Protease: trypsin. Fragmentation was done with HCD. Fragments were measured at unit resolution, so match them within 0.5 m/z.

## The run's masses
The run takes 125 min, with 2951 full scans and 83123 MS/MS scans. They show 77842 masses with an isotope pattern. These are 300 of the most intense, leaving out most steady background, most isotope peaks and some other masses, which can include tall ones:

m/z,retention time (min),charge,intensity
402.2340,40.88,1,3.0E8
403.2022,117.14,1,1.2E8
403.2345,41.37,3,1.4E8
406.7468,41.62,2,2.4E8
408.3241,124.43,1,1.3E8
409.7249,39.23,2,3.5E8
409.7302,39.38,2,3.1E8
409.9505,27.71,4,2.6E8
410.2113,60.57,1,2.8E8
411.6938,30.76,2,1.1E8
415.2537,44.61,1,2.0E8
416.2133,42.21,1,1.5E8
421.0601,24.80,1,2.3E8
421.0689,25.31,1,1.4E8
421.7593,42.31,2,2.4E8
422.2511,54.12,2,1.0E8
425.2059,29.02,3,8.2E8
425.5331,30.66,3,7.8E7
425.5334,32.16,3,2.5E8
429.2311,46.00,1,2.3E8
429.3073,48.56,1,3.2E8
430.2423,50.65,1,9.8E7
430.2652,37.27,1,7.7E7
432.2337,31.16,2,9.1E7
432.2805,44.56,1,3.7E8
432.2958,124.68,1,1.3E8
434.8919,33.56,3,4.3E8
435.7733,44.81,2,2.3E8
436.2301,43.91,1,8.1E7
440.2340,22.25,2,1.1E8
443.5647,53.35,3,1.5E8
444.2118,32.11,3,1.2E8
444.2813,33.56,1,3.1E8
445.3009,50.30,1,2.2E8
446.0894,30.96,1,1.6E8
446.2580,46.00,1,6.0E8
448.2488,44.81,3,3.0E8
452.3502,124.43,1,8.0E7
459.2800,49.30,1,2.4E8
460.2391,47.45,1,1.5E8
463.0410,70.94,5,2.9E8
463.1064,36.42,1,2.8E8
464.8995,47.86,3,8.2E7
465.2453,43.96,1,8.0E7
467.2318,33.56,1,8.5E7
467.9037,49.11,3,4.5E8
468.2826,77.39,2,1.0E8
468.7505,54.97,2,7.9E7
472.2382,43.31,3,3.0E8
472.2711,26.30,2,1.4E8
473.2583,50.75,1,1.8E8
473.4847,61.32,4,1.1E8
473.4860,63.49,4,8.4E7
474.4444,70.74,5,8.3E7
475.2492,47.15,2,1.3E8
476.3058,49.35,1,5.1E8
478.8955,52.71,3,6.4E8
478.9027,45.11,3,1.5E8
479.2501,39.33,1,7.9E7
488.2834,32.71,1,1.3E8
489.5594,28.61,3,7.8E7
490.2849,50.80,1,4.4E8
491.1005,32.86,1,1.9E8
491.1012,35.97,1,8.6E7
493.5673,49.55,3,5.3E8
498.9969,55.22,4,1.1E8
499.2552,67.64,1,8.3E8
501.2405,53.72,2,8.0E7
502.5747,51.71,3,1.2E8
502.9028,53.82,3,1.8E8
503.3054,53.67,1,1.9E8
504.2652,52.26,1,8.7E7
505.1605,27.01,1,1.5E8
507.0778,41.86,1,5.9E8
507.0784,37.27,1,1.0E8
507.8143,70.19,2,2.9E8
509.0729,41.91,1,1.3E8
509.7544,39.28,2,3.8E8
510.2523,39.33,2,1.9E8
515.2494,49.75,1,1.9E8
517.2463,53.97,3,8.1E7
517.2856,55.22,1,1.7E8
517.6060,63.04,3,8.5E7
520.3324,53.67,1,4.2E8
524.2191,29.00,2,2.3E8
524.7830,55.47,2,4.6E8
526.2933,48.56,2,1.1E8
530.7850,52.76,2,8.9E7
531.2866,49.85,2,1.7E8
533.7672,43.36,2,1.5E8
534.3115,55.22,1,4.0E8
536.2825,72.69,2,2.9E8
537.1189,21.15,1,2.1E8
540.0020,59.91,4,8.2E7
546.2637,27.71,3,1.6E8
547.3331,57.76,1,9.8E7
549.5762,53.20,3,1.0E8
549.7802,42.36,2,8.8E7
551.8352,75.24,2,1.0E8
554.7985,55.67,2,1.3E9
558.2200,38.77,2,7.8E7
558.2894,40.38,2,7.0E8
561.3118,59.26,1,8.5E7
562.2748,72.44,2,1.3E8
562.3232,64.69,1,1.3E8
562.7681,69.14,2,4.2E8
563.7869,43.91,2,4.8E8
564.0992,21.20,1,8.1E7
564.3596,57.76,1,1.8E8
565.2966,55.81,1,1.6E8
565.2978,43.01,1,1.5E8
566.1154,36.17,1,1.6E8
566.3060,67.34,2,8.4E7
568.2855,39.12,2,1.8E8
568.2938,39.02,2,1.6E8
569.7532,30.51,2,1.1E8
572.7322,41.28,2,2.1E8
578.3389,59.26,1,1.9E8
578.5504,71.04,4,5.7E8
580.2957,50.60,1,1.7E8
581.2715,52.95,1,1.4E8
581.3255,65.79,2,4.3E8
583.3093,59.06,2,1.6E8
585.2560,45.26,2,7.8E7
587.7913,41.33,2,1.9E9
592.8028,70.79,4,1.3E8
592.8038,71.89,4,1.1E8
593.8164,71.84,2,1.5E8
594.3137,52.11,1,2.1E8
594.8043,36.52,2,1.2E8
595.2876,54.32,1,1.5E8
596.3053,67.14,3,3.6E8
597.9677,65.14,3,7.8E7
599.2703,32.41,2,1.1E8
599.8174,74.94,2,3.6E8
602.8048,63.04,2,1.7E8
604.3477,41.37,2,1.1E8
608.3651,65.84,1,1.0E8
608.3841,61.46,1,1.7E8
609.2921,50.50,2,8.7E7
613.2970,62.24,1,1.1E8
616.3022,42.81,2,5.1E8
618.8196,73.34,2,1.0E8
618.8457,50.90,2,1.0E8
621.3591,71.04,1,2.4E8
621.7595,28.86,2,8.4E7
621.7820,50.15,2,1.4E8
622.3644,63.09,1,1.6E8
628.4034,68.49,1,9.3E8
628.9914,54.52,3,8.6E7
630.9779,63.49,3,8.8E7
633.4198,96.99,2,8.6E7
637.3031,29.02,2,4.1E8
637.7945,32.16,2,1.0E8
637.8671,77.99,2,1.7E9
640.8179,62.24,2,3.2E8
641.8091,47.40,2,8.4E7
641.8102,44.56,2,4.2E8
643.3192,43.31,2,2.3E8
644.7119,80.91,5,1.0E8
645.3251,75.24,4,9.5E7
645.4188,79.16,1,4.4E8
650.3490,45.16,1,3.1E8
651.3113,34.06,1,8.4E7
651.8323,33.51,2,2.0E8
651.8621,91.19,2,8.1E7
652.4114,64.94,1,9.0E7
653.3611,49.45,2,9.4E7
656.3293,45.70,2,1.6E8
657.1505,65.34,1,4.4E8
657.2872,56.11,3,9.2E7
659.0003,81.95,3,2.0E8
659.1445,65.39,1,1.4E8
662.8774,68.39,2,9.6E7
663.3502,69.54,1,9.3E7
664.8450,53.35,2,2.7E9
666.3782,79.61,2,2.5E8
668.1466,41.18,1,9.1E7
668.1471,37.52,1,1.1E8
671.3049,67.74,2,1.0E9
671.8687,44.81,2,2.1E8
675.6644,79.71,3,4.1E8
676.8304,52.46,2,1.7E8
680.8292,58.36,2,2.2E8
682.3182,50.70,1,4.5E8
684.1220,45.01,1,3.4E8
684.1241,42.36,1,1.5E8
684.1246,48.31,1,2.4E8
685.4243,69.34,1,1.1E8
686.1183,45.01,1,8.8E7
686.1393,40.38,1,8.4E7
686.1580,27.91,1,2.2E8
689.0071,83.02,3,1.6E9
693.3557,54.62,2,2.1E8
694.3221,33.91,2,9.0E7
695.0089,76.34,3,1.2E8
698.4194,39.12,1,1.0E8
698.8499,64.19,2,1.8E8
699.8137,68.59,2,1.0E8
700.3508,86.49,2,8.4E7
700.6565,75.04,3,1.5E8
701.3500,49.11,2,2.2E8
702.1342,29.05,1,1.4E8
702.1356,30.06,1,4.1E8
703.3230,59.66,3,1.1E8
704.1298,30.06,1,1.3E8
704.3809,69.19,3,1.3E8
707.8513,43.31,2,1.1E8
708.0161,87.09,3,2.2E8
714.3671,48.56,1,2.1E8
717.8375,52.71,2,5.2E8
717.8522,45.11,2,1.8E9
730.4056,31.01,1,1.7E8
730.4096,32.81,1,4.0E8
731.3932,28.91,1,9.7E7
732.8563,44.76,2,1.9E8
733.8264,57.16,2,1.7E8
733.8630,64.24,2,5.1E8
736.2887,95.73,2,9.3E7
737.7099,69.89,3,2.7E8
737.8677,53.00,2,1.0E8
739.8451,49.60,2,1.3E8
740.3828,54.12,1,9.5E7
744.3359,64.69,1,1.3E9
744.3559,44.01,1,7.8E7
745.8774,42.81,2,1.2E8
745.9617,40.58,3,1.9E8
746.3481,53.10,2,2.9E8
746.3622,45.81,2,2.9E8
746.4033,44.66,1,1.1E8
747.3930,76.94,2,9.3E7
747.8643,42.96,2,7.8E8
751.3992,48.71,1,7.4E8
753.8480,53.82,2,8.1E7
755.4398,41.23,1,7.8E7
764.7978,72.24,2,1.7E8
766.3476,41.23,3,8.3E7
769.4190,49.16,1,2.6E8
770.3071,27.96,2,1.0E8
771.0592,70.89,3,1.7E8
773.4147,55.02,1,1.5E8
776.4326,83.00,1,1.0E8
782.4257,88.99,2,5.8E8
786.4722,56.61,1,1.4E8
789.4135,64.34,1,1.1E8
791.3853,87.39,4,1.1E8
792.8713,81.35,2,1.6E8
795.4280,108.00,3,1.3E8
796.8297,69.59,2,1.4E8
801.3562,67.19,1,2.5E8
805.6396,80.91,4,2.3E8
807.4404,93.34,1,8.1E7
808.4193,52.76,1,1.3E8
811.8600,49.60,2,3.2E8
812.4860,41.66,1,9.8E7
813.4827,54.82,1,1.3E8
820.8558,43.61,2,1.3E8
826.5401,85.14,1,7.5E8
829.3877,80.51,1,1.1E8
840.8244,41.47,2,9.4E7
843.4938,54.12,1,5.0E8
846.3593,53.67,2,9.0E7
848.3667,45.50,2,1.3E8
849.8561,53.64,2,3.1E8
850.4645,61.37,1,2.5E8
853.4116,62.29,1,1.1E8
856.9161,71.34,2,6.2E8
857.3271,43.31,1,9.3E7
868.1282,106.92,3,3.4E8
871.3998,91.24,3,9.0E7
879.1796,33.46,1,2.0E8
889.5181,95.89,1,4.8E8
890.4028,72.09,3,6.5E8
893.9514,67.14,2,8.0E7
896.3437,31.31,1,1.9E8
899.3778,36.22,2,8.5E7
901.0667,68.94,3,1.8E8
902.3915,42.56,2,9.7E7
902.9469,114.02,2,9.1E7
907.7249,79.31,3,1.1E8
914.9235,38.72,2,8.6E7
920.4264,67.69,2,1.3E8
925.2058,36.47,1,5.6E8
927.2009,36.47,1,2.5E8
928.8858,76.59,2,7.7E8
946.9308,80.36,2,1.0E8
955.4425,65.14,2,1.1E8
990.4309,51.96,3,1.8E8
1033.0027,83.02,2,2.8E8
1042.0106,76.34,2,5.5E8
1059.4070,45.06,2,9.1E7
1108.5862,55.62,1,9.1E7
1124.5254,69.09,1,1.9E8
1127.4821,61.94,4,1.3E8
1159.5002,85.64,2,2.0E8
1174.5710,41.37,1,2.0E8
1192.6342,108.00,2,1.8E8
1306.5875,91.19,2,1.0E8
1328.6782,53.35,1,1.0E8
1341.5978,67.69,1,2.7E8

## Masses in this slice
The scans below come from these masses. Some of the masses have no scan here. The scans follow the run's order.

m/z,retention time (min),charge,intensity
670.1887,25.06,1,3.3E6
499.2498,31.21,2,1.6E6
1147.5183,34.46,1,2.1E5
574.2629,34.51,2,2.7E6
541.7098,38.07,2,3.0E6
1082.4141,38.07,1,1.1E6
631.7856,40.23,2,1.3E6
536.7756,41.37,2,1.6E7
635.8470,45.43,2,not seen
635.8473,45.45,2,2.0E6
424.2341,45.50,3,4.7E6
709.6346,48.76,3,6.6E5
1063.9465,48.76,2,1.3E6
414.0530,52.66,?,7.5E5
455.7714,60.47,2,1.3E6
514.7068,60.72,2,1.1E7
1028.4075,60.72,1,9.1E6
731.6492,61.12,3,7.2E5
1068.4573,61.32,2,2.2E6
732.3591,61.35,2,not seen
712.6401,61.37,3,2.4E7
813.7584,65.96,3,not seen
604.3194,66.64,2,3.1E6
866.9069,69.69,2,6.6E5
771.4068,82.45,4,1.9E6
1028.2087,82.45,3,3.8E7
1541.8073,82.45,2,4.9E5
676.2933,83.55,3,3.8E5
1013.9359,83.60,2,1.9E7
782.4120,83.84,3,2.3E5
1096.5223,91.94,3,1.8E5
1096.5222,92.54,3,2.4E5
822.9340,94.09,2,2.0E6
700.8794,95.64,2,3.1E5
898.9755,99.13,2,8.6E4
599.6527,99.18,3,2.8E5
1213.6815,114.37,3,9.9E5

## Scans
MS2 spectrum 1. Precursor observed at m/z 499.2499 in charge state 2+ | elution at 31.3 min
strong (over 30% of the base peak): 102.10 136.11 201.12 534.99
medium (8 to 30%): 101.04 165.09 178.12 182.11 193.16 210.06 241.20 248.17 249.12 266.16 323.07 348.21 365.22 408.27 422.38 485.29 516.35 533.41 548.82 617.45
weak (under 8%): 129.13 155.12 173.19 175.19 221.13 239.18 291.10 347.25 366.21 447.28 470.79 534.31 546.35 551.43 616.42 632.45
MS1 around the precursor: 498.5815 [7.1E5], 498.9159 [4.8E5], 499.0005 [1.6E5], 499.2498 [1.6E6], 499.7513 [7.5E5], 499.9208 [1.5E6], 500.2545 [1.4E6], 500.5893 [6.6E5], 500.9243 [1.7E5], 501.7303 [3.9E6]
Labelled peaks:
266.16 → b2
365.22 → b3
551.43 → b5
201.12 → y2-H2O
516.35 → y5-H2O
248.17 → b2-H2O
249.12 → b2-NH3
347.25 → b3-H2O
533.41 → b5-H2O
632.45 → b6-H2O
101.04 → a1
348.21 → y3 or b3-NH3
366.21 → b3 M+1
Candidate peptides: {"QHVVSVEEA": "almost certain"}

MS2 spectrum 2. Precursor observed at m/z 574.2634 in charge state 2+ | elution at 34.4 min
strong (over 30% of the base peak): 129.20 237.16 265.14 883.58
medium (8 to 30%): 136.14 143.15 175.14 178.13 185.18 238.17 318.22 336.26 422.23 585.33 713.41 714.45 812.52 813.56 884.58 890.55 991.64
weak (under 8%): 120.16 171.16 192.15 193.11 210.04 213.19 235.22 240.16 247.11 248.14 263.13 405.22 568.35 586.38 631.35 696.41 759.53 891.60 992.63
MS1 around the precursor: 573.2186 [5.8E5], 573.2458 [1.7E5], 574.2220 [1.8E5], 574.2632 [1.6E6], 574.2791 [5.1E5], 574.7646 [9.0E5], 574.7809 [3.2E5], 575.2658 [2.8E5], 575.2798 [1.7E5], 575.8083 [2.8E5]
Labelled peaks:
175.14 → y1
422.23 → y3
585.33 → y4
713.41 → y5
812.52 → y6
883.58 → y7
265.14 → b2
336.26 → b3
405.22 → y3-NH3
568.35 → y4-NH3
696.41 → y5-NH3
247.11 → b2-H2O
237.16 → a2
318.22 → b3-H2O or y2-NH3
136.14 → immonium Y
586.38 → y4 M+1
714.45 → y5 M+1
884.58 → y7 M+1
Candidate peptides: {"TYAVQYSC(+57.02)R": "almost certain"}

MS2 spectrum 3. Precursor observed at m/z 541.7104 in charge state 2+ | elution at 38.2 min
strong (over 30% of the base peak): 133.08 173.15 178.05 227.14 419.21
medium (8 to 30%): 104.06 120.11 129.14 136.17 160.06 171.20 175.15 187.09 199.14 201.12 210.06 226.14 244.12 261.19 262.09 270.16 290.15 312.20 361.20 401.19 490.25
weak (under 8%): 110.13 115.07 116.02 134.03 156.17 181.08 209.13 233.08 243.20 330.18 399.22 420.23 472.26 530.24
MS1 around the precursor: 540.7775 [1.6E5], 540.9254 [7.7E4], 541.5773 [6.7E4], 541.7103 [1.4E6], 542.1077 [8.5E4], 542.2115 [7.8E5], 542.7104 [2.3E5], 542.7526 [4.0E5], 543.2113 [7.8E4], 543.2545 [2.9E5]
Labelled peaks:
133.08 → y1
262.09 → y2
201.12 → b2
361.20 → b3
490.25 → b4
115.07 → y1-H2O
116.02 → y1-NH3
244.12 → y2-H2O
472.26 → b4-H2O
173.15 → a2
104.06 → immonium M
Candidate peptides: {"SLC(+57.02)EEAMEN": "almost certain"}

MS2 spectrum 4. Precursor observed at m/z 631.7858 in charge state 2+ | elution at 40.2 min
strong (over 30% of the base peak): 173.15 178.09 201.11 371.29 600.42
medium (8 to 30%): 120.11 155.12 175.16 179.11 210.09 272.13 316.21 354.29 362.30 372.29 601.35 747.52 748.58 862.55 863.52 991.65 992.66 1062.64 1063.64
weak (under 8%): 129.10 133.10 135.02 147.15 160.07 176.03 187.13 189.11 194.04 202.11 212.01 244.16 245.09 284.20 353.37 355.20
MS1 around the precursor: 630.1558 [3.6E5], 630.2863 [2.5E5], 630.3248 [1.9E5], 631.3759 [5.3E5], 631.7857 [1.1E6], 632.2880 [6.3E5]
Labelled peaks:
175.16 → y1
371.29 → y3
600.42 → y6
747.52 → y7
862.55 → y8
991.65 → y9
1062.64 → y10
201.11 → b2
272.13 → b3
353.37 → y3-H2O
354.29 → y3-NH3
173.15 → a2
244.16 → a3
120.11 → immonium F
355.20 → y3-NH3 M+1
372.29 → y3 M+1
601.35 → y6 M+1
748.58 → y7 M+1
863.52 → y8 M+1
992.66 → y9 M+1
1063.64 → y10 M+1
Candidate peptides: {"AEAEDFGGDPVR": "almost certain"}

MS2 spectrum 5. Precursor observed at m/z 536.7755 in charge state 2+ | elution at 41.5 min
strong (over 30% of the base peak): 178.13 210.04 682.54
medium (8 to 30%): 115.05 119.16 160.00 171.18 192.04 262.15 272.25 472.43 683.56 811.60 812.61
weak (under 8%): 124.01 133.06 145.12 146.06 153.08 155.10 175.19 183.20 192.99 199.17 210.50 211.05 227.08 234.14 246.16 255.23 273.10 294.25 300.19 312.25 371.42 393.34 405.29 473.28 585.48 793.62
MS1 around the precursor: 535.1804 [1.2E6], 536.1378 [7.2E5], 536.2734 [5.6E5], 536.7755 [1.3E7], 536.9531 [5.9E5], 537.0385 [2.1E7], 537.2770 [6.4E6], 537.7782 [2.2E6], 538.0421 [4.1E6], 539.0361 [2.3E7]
Labelled peaks:
175.19 → y1
272.25 → y2
371.42 → y3
472.43 → y4
585.48 → y5
682.54 → y6
811.60 → y7
262.15 → b2
255.23 → y2-NH3
793.62 → y7-H2O
234.14 → a2
473.28 → y4 M+1
683.56 → y6 M+1
812.61 → y7 M+1
Candidate peptides: {"TC(+57.02)EPITVPR": "almost certain"}

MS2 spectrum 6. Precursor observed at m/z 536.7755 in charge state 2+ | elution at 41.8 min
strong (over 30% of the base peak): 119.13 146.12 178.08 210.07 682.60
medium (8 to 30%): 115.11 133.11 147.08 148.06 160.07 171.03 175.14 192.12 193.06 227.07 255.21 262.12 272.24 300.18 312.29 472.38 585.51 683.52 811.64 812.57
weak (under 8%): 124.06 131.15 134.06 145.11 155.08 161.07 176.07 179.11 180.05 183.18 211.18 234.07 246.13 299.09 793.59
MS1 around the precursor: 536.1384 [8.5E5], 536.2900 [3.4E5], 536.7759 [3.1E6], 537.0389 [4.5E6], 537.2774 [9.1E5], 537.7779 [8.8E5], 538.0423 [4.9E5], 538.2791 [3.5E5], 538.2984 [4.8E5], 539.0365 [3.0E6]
The same precursor as scan 5 and at about the same time. The peaks in common include scan 5's b2, y1, y2, y4, y5, y6 and y7.
Labelled peaks:
175.14 → y1
272.24 → y2
472.38 → y4
585.51 → y5
682.60 → y6
811.64 → y7
262.12 → b2
255.21 → y2-NH3
793.59 → y7-H2O
234.07 → a2
683.52 → y6 M+1
812.57 → y7 M+1
Candidate peptides: {"TC(+57.02)EPITVPR": "almost certain"}

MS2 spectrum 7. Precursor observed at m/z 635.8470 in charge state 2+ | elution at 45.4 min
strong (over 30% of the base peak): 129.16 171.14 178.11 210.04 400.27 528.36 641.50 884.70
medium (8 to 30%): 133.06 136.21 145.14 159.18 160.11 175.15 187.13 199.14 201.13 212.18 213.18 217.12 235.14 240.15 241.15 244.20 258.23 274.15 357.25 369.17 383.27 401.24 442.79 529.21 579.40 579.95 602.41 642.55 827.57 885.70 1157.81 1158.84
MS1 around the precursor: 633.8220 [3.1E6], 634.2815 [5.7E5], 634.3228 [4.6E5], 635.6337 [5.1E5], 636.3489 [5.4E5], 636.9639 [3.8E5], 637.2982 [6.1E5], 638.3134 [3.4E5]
Labelled peaks:
175.15 → y1
400.27 → y4
528.36 → y5
641.50 → y6
827.57 → y7
884.70 → y8
442.79 → y8²⁺
1157.81 → y11
579.40 → y11²⁺
171.14 → b2
258.23 → b3
383.27 → y4-NH3
240.15 → b3-H2O
241.15 → b3-NH3
369.17 → b4-H2O
159.18 → immonium W
401.24 → y4 M+1
529.21 → y5 M+1
642.55 → y6 M+1
885.70 → y8 M+1
1158.84 → y11 M+1
Candidate peptides: {"LGSEGWLKPGAR": "almost certain"}

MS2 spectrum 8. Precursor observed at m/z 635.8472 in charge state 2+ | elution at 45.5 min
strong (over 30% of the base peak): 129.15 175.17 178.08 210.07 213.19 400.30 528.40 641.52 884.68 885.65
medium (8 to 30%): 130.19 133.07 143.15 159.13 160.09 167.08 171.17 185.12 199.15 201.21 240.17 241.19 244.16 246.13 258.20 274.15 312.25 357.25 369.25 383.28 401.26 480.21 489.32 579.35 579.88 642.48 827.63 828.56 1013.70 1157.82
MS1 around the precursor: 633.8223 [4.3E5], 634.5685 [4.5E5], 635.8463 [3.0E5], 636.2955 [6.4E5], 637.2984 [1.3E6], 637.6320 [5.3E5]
Same precursor as scan 7 and at about the same time. The peaks in common include scan 7's y1, y4, y5, y6, y7, y8, y11 and y11²⁺.
Labelled peaks:
175.17 → y1
246.13 → y2
400.30 → y4
528.40 → y5
641.52 → y6
827.63 → y7
884.68 → y8
1013.70 → y9
1157.82 → y11
579.35 → y11²⁺
171.17 → b2
258.20 → b3
383.28 → y4-NH3
240.17 → b3-H2O
241.19 → b3-NH3
369.25 → b4-H2O
143.15 → a2
159.13 → immonium W
401.26 → y4 M+1
642.48 → y6 M+1
828.56 → y7 M+1
885.65 → y8 M+1
Candidate peptides: {"LGSEGWLKPGAR": "almost certain"}

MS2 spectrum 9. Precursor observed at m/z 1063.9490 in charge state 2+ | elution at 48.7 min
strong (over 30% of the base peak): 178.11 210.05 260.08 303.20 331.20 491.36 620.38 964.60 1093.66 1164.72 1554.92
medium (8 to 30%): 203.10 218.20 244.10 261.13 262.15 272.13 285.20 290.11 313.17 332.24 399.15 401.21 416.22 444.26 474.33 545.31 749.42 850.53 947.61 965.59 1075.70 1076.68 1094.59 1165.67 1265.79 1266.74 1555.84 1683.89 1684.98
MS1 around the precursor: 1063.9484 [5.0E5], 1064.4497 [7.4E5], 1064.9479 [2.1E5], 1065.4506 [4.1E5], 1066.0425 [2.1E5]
Labelled peaks:
218.20 → y2
491.36 → y4
620.38 → y5
749.42 → y6
850.53 → y7
964.60 → y8
1093.66 → y9
1164.72 → y10
1265.79 → y11
1554.92 → y13
1683.89 → y14
203.10 → b2
260.08 → b3
444.26 → b5
474.33 → y4-NH3
947.61 → y8-NH3
1075.70 → y9-H2O
313.17 → b4-H2O
303.20 → a4
416.22 → a5
545.31 → a6
331.20 → b4 or y3
965.59 → y8 M+1
1094.59 → y9 M+1
1165.67 → y10 M+1
1266.74 → y11 M+1
1555.84 → y13 M+1
1684.98 → y14 M+1
Candidate peptides: {"SDGAIEC(+57.02)ETAENTEEC(+57.02)IAK": "almost certain"}

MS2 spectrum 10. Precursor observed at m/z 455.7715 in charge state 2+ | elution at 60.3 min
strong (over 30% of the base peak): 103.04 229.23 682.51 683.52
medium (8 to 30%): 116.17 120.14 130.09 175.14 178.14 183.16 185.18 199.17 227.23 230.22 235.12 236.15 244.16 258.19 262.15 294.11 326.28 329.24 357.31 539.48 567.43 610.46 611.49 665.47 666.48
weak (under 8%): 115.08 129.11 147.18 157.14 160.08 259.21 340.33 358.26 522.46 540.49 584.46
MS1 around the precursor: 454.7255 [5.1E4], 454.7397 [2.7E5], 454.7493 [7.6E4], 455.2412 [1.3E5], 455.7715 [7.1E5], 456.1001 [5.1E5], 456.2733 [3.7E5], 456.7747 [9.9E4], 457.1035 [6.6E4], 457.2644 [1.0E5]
Labelled peaks: no assignments
Candidate peptides: no reliable match

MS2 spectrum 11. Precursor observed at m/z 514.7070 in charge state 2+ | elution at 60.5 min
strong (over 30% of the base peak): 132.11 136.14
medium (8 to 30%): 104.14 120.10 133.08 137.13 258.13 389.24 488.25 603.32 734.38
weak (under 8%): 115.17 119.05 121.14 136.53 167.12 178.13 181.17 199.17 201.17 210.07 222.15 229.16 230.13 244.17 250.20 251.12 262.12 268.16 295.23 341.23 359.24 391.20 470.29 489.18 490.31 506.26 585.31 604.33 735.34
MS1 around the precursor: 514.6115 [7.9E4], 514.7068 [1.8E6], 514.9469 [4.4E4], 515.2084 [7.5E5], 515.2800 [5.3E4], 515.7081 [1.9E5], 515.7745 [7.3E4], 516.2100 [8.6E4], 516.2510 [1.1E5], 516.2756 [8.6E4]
Labelled peaks:
132.11 → y1
295.23 → y2
229.16 → b2
389.24 → b3
490.31 → b4
734.38 → b6
201.17 → a2
136.14 → immonium Y
735.34 → b6 M+1
Candidate peptides: {"MPC(+57.02)TEDYL": "almost certain"}

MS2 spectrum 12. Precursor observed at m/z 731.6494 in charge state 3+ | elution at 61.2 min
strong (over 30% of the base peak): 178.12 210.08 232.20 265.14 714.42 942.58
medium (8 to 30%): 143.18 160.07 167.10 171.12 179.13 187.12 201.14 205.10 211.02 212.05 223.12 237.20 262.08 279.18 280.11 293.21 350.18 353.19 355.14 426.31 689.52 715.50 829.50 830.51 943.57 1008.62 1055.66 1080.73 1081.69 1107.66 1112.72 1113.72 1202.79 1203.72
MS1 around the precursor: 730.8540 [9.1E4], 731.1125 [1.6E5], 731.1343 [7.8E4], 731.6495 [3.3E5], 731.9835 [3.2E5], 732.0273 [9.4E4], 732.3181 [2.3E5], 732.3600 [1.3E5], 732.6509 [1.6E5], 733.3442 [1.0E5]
Labelled peaks:
232.20 → y2
426.31 → y3
714.42 → y6
829.50 → y7
942.58 → y8
1055.66 → y9
1112.72 → y10
293.21 → b2
350.18 → b3
265.14 → a2
715.50 → y6 M+1
830.51 → y7 M+1
943.57 → y8 M+1
1113.72 → y10 M+1
Candidate peptides: {"YEGLEAEEC(+57.02)GILDGC(+57.02)AH(+57.02)GR": "more likely than not"}

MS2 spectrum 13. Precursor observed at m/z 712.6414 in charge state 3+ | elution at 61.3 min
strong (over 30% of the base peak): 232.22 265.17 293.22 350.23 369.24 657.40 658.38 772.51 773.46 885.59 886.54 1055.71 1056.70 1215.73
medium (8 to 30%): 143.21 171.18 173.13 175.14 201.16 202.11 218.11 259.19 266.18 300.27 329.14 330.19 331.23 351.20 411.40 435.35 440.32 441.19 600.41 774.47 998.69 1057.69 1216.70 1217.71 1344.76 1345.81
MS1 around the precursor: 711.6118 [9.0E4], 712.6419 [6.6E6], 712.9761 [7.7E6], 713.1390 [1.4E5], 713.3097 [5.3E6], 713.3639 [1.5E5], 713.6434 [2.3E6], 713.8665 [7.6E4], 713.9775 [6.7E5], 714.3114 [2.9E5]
Labelled peaks:
175.14 → y1
232.22 → y2
369.24 → y3
440.32 → y4
600.41 → y5
657.40 → y6
329.14 → y6²⁺
772.51 → y7
885.59 → y8
998.69 → y9
1055.71 → y10
1215.73 → y11
1344.76 → y12
293.22 → b2
350.23 → b3
265.17 → a2
435.35 → a4
351.20 → b3 M+1
658.38 → y6 M+1
773.46 → y7 M+1
886.54 → y8 M+1
1056.70 → y10 M+1
1216.70 → y11 M+1
1345.81 → y12 M+1
Candidate peptides: {"YEGLEAEEC(+57.02)GILDGC(+57.02)AHGR": "almost certain"}

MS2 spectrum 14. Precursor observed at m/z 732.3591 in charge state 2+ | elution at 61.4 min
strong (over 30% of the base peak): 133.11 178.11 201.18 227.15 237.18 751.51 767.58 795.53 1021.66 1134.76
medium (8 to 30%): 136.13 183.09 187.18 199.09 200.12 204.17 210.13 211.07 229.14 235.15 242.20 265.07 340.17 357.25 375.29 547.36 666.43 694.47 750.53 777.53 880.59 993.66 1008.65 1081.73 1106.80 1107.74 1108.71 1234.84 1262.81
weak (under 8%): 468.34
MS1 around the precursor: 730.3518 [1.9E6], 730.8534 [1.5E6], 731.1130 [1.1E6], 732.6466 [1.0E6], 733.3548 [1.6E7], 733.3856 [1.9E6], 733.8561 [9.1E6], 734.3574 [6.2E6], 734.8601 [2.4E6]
Labelled peaks:
375.29 → y3
751.51 → y6
880.59 → y7
1008.65 → y8
229.14 → b2
357.25 → b3
340.17 → b3-NH3
201.18 → a2
Candidate peptides: {"DIQVQENFDLSR": "almost certain"}

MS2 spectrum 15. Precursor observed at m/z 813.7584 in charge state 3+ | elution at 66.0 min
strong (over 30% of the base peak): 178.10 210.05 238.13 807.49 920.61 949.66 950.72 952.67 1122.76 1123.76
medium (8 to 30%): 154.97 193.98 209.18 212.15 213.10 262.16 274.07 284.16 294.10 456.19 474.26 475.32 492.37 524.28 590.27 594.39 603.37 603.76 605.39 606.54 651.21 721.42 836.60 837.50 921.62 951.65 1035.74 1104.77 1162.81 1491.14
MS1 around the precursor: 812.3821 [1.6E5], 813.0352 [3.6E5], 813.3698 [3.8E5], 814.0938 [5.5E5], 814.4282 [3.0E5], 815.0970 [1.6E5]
Labelled peaks:
284.16 → y2
492.37 → y4
605.39 → y5
807.49 → y7
920.61 → y8
1035.74 → y9
1122.76 → y10
721.42 → b7
836.60 → b8
949.66 → b9
524.28 → b10²⁺
474.26 → y4-H2O
1104.77 → y10-H2O
921.62 → y8 M+1
950.72 → b9 M+1
Candidate peptides: {"KAVGHLDDLPGTLSDLSDLHAHK": "almost certain"}

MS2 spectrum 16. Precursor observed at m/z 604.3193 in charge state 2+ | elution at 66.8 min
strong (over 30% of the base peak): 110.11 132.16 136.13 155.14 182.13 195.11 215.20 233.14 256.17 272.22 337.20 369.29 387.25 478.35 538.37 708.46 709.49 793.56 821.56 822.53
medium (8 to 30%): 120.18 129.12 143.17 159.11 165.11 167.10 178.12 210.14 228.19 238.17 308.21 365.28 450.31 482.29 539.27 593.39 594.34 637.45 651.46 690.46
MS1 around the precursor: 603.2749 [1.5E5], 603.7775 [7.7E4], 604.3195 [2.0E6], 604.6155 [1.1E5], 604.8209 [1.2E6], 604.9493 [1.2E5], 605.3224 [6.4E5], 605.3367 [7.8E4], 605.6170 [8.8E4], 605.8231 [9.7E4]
Labelled peaks:
132.16 → y1
233.14 → y2
387.25 → y4
228.19 → b3
365.28 → b4
478.35 → b5
593.39 → b6
708.46 → b7
821.56 → b8
210.14 → b3-H2O
690.46 → b7-H2O
143.17 → a2
337.20 → a4
450.31 → a5
110.11 → immonium H
709.49 → b7 M+1
822.53 → b8 M+1
Candidate peptides: {"AVGHLDDLPGTL": "almost certain"}

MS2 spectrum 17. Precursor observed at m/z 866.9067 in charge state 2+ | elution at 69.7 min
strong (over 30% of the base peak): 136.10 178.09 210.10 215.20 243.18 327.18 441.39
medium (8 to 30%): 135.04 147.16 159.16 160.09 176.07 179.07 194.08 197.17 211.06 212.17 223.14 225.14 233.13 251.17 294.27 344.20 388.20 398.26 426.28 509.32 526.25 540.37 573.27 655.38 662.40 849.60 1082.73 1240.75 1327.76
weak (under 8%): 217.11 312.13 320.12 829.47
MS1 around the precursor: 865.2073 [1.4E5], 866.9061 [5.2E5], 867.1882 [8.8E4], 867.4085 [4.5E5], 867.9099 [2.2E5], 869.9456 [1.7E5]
Labelled peaks:
147.16 → y1
294.27 → y2
441.39 → y3
540.37 → y4
655.38 → y5
1082.73 → y9
1240.75 → y11
1327.76 → y12
243.18 → b2
225.14 → b2-H2O
388.20 → b3-H2O
215.20 → a2
136.10 → immonium Y
Candidate peptides: {"ELYSSASEPNDVFFK": "almost certain"}

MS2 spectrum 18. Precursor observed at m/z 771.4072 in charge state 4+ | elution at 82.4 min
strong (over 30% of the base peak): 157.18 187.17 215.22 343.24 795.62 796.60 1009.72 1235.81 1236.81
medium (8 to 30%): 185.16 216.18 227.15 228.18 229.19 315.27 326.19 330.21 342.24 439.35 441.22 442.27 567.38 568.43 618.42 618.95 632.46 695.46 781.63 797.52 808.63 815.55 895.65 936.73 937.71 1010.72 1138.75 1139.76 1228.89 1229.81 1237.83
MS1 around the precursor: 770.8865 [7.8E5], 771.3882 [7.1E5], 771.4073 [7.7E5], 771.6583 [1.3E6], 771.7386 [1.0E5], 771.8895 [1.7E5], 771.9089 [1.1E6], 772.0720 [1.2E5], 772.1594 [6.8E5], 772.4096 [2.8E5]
Labelled peaks:
215.22 → y2
343.24 → y3
781.63 → y7
185.16 → b2
315.27 → b6²⁺
815.55 → b8
326.19 → y3-NH3
439.35 → y4-NH3
157.18 → a2
Candidate peptides: {"AISNNEADAVTLDGGLVYEAGLKPNNLKPV": "highly likely"}

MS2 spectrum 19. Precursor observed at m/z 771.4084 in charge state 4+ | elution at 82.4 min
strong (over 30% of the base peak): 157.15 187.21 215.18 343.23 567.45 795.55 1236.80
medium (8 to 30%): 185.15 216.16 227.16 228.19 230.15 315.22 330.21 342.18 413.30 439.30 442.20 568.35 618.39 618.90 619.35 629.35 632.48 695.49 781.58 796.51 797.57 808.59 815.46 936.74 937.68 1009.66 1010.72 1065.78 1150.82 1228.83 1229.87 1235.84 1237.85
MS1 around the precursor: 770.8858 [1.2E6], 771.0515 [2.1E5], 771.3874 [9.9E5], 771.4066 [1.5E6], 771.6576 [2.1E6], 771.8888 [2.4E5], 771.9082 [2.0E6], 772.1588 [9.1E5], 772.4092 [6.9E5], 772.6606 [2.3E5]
The same precursor as scan 18 and at about the same time. Shared peaks include scan 18's b2, b6²⁺, b8, y2, y3 and y7.
Labelled peaks:
215.18 → y2
343.23 → y3
781.58 → y7
1150.82 → y11
795.55 → y23³⁺
185.15 → b2
629.35 → b6
315.22 → b6²⁺
815.46 → b8
439.30 → y4-NH3
157.15 → a2
Candidate peptides: {"AISNNEADAVTLDGGLVYEAGLKPNNLKPV": "highly likely"}

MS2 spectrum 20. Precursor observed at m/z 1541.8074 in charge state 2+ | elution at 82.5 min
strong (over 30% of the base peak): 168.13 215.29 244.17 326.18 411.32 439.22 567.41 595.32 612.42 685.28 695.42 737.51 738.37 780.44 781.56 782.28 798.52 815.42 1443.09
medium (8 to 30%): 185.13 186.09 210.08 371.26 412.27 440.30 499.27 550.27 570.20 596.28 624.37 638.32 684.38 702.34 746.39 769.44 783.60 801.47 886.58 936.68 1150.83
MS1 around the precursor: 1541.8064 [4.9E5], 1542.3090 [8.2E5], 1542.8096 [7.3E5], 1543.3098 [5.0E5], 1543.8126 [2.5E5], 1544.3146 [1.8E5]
The same neutral mass as scan 18, at another charge and at about the same time. Recurring here: scan 18's b2, b8, y2 and y7.
Labelled peaks:
215.29 → y2
570.20 → y5
684.38 → y6
781.56 → y7
1150.83 → y11
1443.09 → y13
185.13 → b2
815.42 → b8
886.58 → b9
612.42 → b6-NH3
798.52 → b8-NH3
244.17 → a3
Candidate peptides: {"AISNNEADAVTLDGGLVYEAGLKPNNLKPV": "highly likely"}

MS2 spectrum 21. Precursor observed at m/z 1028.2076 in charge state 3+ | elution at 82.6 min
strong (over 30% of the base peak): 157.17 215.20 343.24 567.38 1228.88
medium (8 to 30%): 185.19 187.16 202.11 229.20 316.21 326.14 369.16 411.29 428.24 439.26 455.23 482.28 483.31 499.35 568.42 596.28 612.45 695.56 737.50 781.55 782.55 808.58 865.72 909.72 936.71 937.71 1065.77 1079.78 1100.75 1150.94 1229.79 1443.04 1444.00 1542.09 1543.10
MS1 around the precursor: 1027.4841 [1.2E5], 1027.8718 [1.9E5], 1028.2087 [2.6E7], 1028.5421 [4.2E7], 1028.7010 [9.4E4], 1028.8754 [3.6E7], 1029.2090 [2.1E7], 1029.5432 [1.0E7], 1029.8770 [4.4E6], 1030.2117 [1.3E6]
Same neutral mass as scan 20, in a different charge state and at about the same time. Recurring here: that scan's b2, y2, y7, y11 and y13.
Labelled peaks:
215.20 → y2
343.24 → y3
781.55 → y7
909.72 → y8
1079.78 → y10
1150.94 → y11
1443.04 → y13
1542.09 → y14
185.19 → b2
369.16 → b4-NH3
482.28 → b5-H2O
612.45 → b6-NH3
157.17 → a2
782.55 → y7 M+1
1444.00 → y13 M+1
1543.10 → y14 M+1
Candidate peptides: {"AISNNEADAVTLDGGLVYEAGLKPNNLKPV": "highly likely"}

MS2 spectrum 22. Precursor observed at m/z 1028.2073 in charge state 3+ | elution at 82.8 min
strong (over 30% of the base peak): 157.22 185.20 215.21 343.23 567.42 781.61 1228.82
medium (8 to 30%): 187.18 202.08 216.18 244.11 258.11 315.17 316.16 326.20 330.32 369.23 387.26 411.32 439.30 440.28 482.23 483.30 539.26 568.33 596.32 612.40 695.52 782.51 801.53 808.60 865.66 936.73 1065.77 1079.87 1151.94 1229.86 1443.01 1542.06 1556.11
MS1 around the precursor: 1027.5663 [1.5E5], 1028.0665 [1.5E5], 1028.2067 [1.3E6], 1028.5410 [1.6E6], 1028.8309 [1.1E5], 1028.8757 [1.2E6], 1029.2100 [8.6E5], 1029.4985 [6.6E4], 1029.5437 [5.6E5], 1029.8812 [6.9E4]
The same neutral mass as scan 20, in a different charge state and at about the same time. Shared peaks include scan 20's b2, y2, y7 and y13.
Labelled peaks:
215.21 → y2
343.23 → y3
781.61 → y7
1079.87 → y10
1443.01 → y13
1542.06 → y14
185.20 → b2
1151.94 → b23²⁺
369.23 → b4-NH3
483.30 → b5-NH3
612.40 → b6-NH3
157.22 → a2
782.51 → y7 M+1
Candidate peptides: {"AISNNEADAVTLDGGLVYEAGLKPNNLKPV": "about even"}

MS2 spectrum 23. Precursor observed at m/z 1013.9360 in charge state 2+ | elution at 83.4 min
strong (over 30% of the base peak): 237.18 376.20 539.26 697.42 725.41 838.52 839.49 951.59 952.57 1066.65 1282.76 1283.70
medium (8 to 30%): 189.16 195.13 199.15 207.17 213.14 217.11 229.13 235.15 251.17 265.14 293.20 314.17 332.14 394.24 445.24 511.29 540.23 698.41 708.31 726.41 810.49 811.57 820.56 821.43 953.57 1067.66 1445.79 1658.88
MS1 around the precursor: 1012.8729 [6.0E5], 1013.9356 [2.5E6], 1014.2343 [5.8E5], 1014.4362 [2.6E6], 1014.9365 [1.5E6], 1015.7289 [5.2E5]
Labelled peaks:
189.16 → y2
539.26 → b5
725.41 → b6
838.52 → b7
951.59 → b8
1066.65 → b9
1282.76 → b11
1445.79 → b12
708.31 → b6-NH3
820.56 → b7-H2O
1658.88 → b14-NH3
511.29 → a5
697.42 → a6
810.49 → a7
540.23 → b5 M+1
726.41 → b6 M+1
839.49 → b7 M+1
952.57 → b8 M+1
1067.66 → b9 M+1
1283.70 → b11 M+1
Candidate peptides: {"GNDDHWIIDTDYETYAV": "almost certain"}

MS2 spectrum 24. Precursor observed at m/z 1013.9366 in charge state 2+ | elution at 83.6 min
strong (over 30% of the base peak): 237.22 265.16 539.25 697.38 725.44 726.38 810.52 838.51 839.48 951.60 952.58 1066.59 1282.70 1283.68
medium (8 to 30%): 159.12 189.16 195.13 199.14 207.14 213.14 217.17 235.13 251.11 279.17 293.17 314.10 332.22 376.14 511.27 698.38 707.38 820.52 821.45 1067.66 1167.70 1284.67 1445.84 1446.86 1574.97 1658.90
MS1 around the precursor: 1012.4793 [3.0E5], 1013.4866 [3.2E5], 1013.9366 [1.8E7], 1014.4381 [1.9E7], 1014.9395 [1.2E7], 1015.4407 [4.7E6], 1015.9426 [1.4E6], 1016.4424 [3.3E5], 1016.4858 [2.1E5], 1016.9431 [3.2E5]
The same precursor as scan 23 and at about the same time. The peaks in common include scan 23's b5, b6, b7, b8, b9, b11, b12 and y2.
Labelled peaks:
189.16 → y2
539.25 → b5
725.44 → b6
838.51 → b7
951.60 → b8
1066.59 → b9
1167.70 → b10
1282.70 → b11
1445.84 → b12
1574.97 → b13
707.38 → b6-H2O
820.52 → b7-H2O
821.45 → b7-NH3
1658.90 → b14-NH3
511.27 → a5
697.38 → a6
810.52 → a7
159.12 → immonium W
726.38 → b6 M+1
839.48 → b7 M+1
952.58 → b8 M+1
1067.66 → b9 M+1
1283.68 → b11 M+1
1446.86 → b12 M+1
Candidate peptides: {"GNDDHWIIDTDYETYAV": "almost certain"}

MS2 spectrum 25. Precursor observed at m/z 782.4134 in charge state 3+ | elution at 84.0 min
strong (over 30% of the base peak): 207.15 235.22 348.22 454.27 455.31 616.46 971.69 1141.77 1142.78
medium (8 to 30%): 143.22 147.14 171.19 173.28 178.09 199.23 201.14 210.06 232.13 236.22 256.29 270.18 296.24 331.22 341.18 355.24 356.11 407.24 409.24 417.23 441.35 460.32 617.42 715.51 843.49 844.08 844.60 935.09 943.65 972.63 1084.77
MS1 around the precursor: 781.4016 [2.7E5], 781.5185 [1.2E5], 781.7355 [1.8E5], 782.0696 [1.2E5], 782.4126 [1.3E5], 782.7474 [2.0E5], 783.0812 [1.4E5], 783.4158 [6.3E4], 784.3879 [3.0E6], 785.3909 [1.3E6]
Labelled peaks:
232.13 → y2
331.22 → y3
460.32 → y4
616.46 → y6
715.51 → y7
971.69 → y9
1084.77 → y10
1141.77 → y11
235.22 → b2
348.22 → b3
207.15 → a2
617.42 → y6 M+1
972.63 → y9 M+1
1142.78 → y11 M+1
Candidate peptides: {"SFLLSIYNEHGIQQVGVEVGR": "almost certain"}

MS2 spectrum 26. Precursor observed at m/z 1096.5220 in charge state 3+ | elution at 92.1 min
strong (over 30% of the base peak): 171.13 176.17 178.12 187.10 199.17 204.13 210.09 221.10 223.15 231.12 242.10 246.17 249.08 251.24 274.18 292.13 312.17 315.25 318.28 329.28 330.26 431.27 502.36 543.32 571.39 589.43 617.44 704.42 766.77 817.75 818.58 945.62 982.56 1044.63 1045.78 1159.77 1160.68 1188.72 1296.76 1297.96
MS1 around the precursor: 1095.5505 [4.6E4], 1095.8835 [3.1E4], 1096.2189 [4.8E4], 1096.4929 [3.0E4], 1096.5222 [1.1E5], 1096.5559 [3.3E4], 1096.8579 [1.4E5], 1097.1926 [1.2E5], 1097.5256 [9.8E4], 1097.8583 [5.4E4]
Labelled peaks:
246.17 → y2
431.27 → y4
502.36 → y5
617.44 → y6
704.42 → y7
945.62 → y9
1044.63 → y10
1159.77 → y11
1296.76 → y12
249.08 → b2
318.28 → b3-H2O
1160.68 → y11 M+1
1297.96 → y12 M+1
Candidate peptides: {"FTSASYQEGGNFISEM(+15.99)IIHDVQLSDAGQVK": "highly likely"}

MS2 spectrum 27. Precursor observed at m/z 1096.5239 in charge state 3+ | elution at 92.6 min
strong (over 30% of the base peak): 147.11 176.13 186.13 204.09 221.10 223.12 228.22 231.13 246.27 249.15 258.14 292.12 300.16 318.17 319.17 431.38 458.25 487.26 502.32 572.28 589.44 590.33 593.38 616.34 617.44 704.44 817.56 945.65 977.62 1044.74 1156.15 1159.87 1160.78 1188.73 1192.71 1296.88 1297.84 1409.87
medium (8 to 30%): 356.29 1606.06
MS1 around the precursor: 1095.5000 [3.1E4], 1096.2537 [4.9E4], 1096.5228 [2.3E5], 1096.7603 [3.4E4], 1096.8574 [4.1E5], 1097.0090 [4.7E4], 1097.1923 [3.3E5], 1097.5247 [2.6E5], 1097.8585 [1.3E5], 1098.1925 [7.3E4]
The same precursor as scan 26 and at about the same time. Shared peaks include scan 26's y2, y4, y5, y6, y7, y9, y10 and y12.
Labelled peaks:
147.11 → y1
246.27 → y2
431.38 → y4
502.32 → y5
617.44 → y6
704.44 → y7
817.56 → y8
945.65 → y9
1044.74 → y10
1296.88 → y12
1409.87 → y13
249.15 → b2
228.22 → y2-H2O
356.29 → y3-H2O
1297.84 → y12 M+1
Candidate peptides: {"FTSASYQEGGNFISEM(+15.99)IIHDVQLSDAGQVK": "highly likely"}

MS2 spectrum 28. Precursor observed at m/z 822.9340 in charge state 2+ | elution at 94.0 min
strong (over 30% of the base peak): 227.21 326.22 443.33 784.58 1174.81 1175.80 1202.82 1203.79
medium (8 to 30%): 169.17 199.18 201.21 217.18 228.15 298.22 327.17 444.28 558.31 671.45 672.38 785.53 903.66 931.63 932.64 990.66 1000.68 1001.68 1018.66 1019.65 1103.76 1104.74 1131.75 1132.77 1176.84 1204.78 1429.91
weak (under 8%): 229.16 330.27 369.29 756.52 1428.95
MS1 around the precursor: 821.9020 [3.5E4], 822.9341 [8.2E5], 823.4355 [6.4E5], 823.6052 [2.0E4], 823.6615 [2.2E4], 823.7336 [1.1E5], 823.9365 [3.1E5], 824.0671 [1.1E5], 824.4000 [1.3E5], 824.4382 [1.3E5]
Labelled peaks:
217.18 → y2
1202.82 → y11
558.31 → b5
671.45 → b6
784.58 → b7
931.63 → b8
1018.66 → b9
1131.75 → b10
1428.95 → b13
1000.68 → b9-H2O
756.52 → a7
903.66 → a8
990.66 → a9
1103.76 → a10
443.33 → b4 or y4
672.38 → b6 M+1
785.53 → b7 M+1
932.64 → b8 M+1
1001.68 → b9-H2O M+1
1019.65 → b9 M+1
1132.77 → b10 M+1
1203.79 → y11 M+1
Candidate peptides: {"RGNDDLLFSIAPEVV": "almost certain"}

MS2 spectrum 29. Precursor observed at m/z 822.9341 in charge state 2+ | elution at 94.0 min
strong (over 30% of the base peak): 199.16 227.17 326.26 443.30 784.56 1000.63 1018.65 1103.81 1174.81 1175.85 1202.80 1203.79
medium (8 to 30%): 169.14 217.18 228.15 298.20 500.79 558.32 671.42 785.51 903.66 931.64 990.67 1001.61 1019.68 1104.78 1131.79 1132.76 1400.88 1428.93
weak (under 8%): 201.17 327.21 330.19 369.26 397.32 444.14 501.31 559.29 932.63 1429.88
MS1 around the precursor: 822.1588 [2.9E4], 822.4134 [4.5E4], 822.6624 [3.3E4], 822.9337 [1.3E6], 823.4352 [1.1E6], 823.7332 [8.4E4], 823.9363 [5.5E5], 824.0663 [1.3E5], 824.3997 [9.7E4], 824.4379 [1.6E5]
The same precursor as scan 28 and at about the same time. The peaks in common include scan 28's b6, b7, b8, b9, b10, b13, y2 and y11.
Labelled peaks:
217.18 → y2
1202.80 → y11
558.32 → b5
671.42 → b6
784.56 → b7
931.64 → b8
1018.65 → b9
1131.79 → b10
1428.93 → b13
1000.63 → b9-H2O
903.66 → a8
990.67 → a9
1174.81 → a11
1400.88 → a13
443.30 → b4 or y4
559.29 → b5 M+1
785.51 → b7 M+1
932.63 → b8 M+1
1019.68 → b9 M+1
1132.76 → b10 M+1
1203.79 → y11 M+1
1429.88 → b13 M+1
Candidate peptides: {"RGNDDLLFSIAPEVV": "almost certain"}

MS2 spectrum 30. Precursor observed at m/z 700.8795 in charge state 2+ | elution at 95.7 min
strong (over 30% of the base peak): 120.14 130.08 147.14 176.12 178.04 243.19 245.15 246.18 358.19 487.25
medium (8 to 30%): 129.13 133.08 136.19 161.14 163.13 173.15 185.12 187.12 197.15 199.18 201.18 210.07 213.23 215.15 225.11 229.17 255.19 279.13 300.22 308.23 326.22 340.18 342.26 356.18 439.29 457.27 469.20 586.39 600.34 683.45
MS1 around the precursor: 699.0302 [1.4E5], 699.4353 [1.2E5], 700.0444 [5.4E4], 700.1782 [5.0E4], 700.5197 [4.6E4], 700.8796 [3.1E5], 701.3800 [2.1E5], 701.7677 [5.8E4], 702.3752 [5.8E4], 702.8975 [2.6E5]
Labelled peaks:
147.14 → y1
243.19 → b2
358.19 → b3
487.25 → b4
600.34 → b5
129.13 → y1-H2O
130.08 → y1-NH3
229.17 → y2-NH3
225.11 → b2-H2O
340.18 → b3-H2O
469.20 → b4-H2O
215.15 → a2
Candidate peptides: {"EIDEIVIELTVQ": "almost certain"}

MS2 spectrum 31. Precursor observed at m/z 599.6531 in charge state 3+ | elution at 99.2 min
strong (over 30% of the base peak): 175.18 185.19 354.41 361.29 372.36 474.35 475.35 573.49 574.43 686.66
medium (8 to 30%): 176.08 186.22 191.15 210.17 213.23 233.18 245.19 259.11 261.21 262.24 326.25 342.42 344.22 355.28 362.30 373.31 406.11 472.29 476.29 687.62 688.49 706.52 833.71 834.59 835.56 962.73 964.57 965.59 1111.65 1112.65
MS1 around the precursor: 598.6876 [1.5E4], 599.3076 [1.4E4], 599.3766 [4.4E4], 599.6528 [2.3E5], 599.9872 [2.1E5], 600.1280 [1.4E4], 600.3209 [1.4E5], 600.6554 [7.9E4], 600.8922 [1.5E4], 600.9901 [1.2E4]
Labelled peaks:
175.18 → y1
262.24 → y2
361.29 → y3
474.35 → y4
573.49 → y5
686.66 → y6
833.71 → y7
962.73 → y8
472.29 → b4
706.52 → b6
835.56 → b7
964.57 → b8
1111.65 → b9
245.19 → y2-NH3
362.30 → y3 M+1
574.43 → y5 M+1
687.62 → y6 M+1
834.59 → y7 M+1
965.59 → b8 M+1
1112.65 → b9 M+1
Candidate peptides: {"DKEVSFEEFIVLVSR": "almost certain"}

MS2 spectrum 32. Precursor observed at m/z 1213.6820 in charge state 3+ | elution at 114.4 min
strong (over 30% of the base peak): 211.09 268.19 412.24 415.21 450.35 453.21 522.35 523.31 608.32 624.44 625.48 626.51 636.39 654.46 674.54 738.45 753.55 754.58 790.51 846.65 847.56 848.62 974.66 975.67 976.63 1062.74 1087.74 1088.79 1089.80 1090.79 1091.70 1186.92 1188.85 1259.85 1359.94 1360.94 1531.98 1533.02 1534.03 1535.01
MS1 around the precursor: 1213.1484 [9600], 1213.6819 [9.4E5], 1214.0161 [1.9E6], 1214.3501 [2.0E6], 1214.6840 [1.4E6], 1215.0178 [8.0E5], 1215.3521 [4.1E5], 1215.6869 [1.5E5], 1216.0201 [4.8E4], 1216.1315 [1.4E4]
Labelled peaks:
674.54 → y6
846.65 → y8
974.66 → y9
1087.74 → y10
1186.92 → y11
412.24 → b4
624.44 → b6
753.55 → b7
1534.03 → b30²⁺
848.62 → b8-H2O
Candidate peptides: {"LGLQLVELPPEESLPLGPLLGDTAVIQGDTALITR": "less likely", "LLDAQLATGGIVDPRLGFHLPLEVAYQRGYLNK via the M+1 peak": "less likely", "LLDAQLATGGIVDPRLGFHLPLEVAYQRGYLN(+0.98)K": "less likely"}

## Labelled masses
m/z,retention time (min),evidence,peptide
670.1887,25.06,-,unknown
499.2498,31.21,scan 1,QHVVSVEEA
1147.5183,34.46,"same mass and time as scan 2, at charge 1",TYAVQYSC(+57.02)R
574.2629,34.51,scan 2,TYAVQYSC(+57.02)R
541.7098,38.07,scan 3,SLC(+57.02)EEAMEN
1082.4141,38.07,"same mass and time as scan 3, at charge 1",SLC(+57.02)EEAMEN
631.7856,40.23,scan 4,AEAEDFGGDPVR
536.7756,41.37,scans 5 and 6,TC(+57.02)EPITVPR
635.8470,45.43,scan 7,LGSEGWLKPGAR
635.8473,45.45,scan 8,LGSEGWLKPGAR
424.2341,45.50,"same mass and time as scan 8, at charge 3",LGSEGWLKPGAR
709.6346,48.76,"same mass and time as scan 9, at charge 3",SDGAIEC(+57.02)ETAENTEEC(+57.02)IAK
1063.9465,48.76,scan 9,SDGAIEC(+57.02)ETAENTEEC(+57.02)IAK
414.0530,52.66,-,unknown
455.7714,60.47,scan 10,unknown
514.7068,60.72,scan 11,MPC(+57.02)TEDYL
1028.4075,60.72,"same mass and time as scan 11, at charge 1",MPC(+57.02)TEDYL
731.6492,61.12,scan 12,YEGLEAEEC(+57.02)GILDGC(+57.02)AH(+57.02)GR (uncertain)
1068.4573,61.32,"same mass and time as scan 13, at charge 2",YEGLEAEEC(+57.02)GILDGC(+57.02)AHGR
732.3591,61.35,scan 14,DIQVQENFDLSR
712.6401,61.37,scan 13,YEGLEAEEC(+57.02)GILDGC(+57.02)AHGR
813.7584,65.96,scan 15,KAVGHLDDLPGTLSDLSDLHAHK
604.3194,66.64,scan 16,AVGHLDDLPGTL
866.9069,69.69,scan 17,ELYSSASEPNDVFFK
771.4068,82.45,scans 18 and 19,AISNNEADAVTLDGGLVYEAGLKPNNLKPV
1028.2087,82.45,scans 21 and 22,AISNNEADAVTLDGGLVYEAGLKPNNLKPV
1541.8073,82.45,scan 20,AISNNEADAVTLDGGLVYEAGLKPNNLKPV
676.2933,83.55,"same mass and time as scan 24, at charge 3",GNDDHWIIDTDYETYAV
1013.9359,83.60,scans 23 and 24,GNDDHWIIDTDYETYAV
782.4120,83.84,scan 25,SFLLSIYNEHGIQQVGVEVGR
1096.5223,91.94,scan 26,FTSASYQEGGNFISEM(+15.99)IIHDVQLSDAGQVK
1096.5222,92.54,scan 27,FTSASYQEGGNFISEM(+15.99)IIHDVQLSDAGQVK
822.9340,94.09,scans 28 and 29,RGNDDLLFSIAPEVV
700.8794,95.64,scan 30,EIDEIVIELTVQ
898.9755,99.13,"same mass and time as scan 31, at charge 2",DKEVSFEEFIVLVSR
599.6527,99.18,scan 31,DKEVSFEEFIVLVSR
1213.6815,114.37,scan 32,LGLQLVELPPEESLPLGPLLGDTAVIQGDTALITR (only a guess)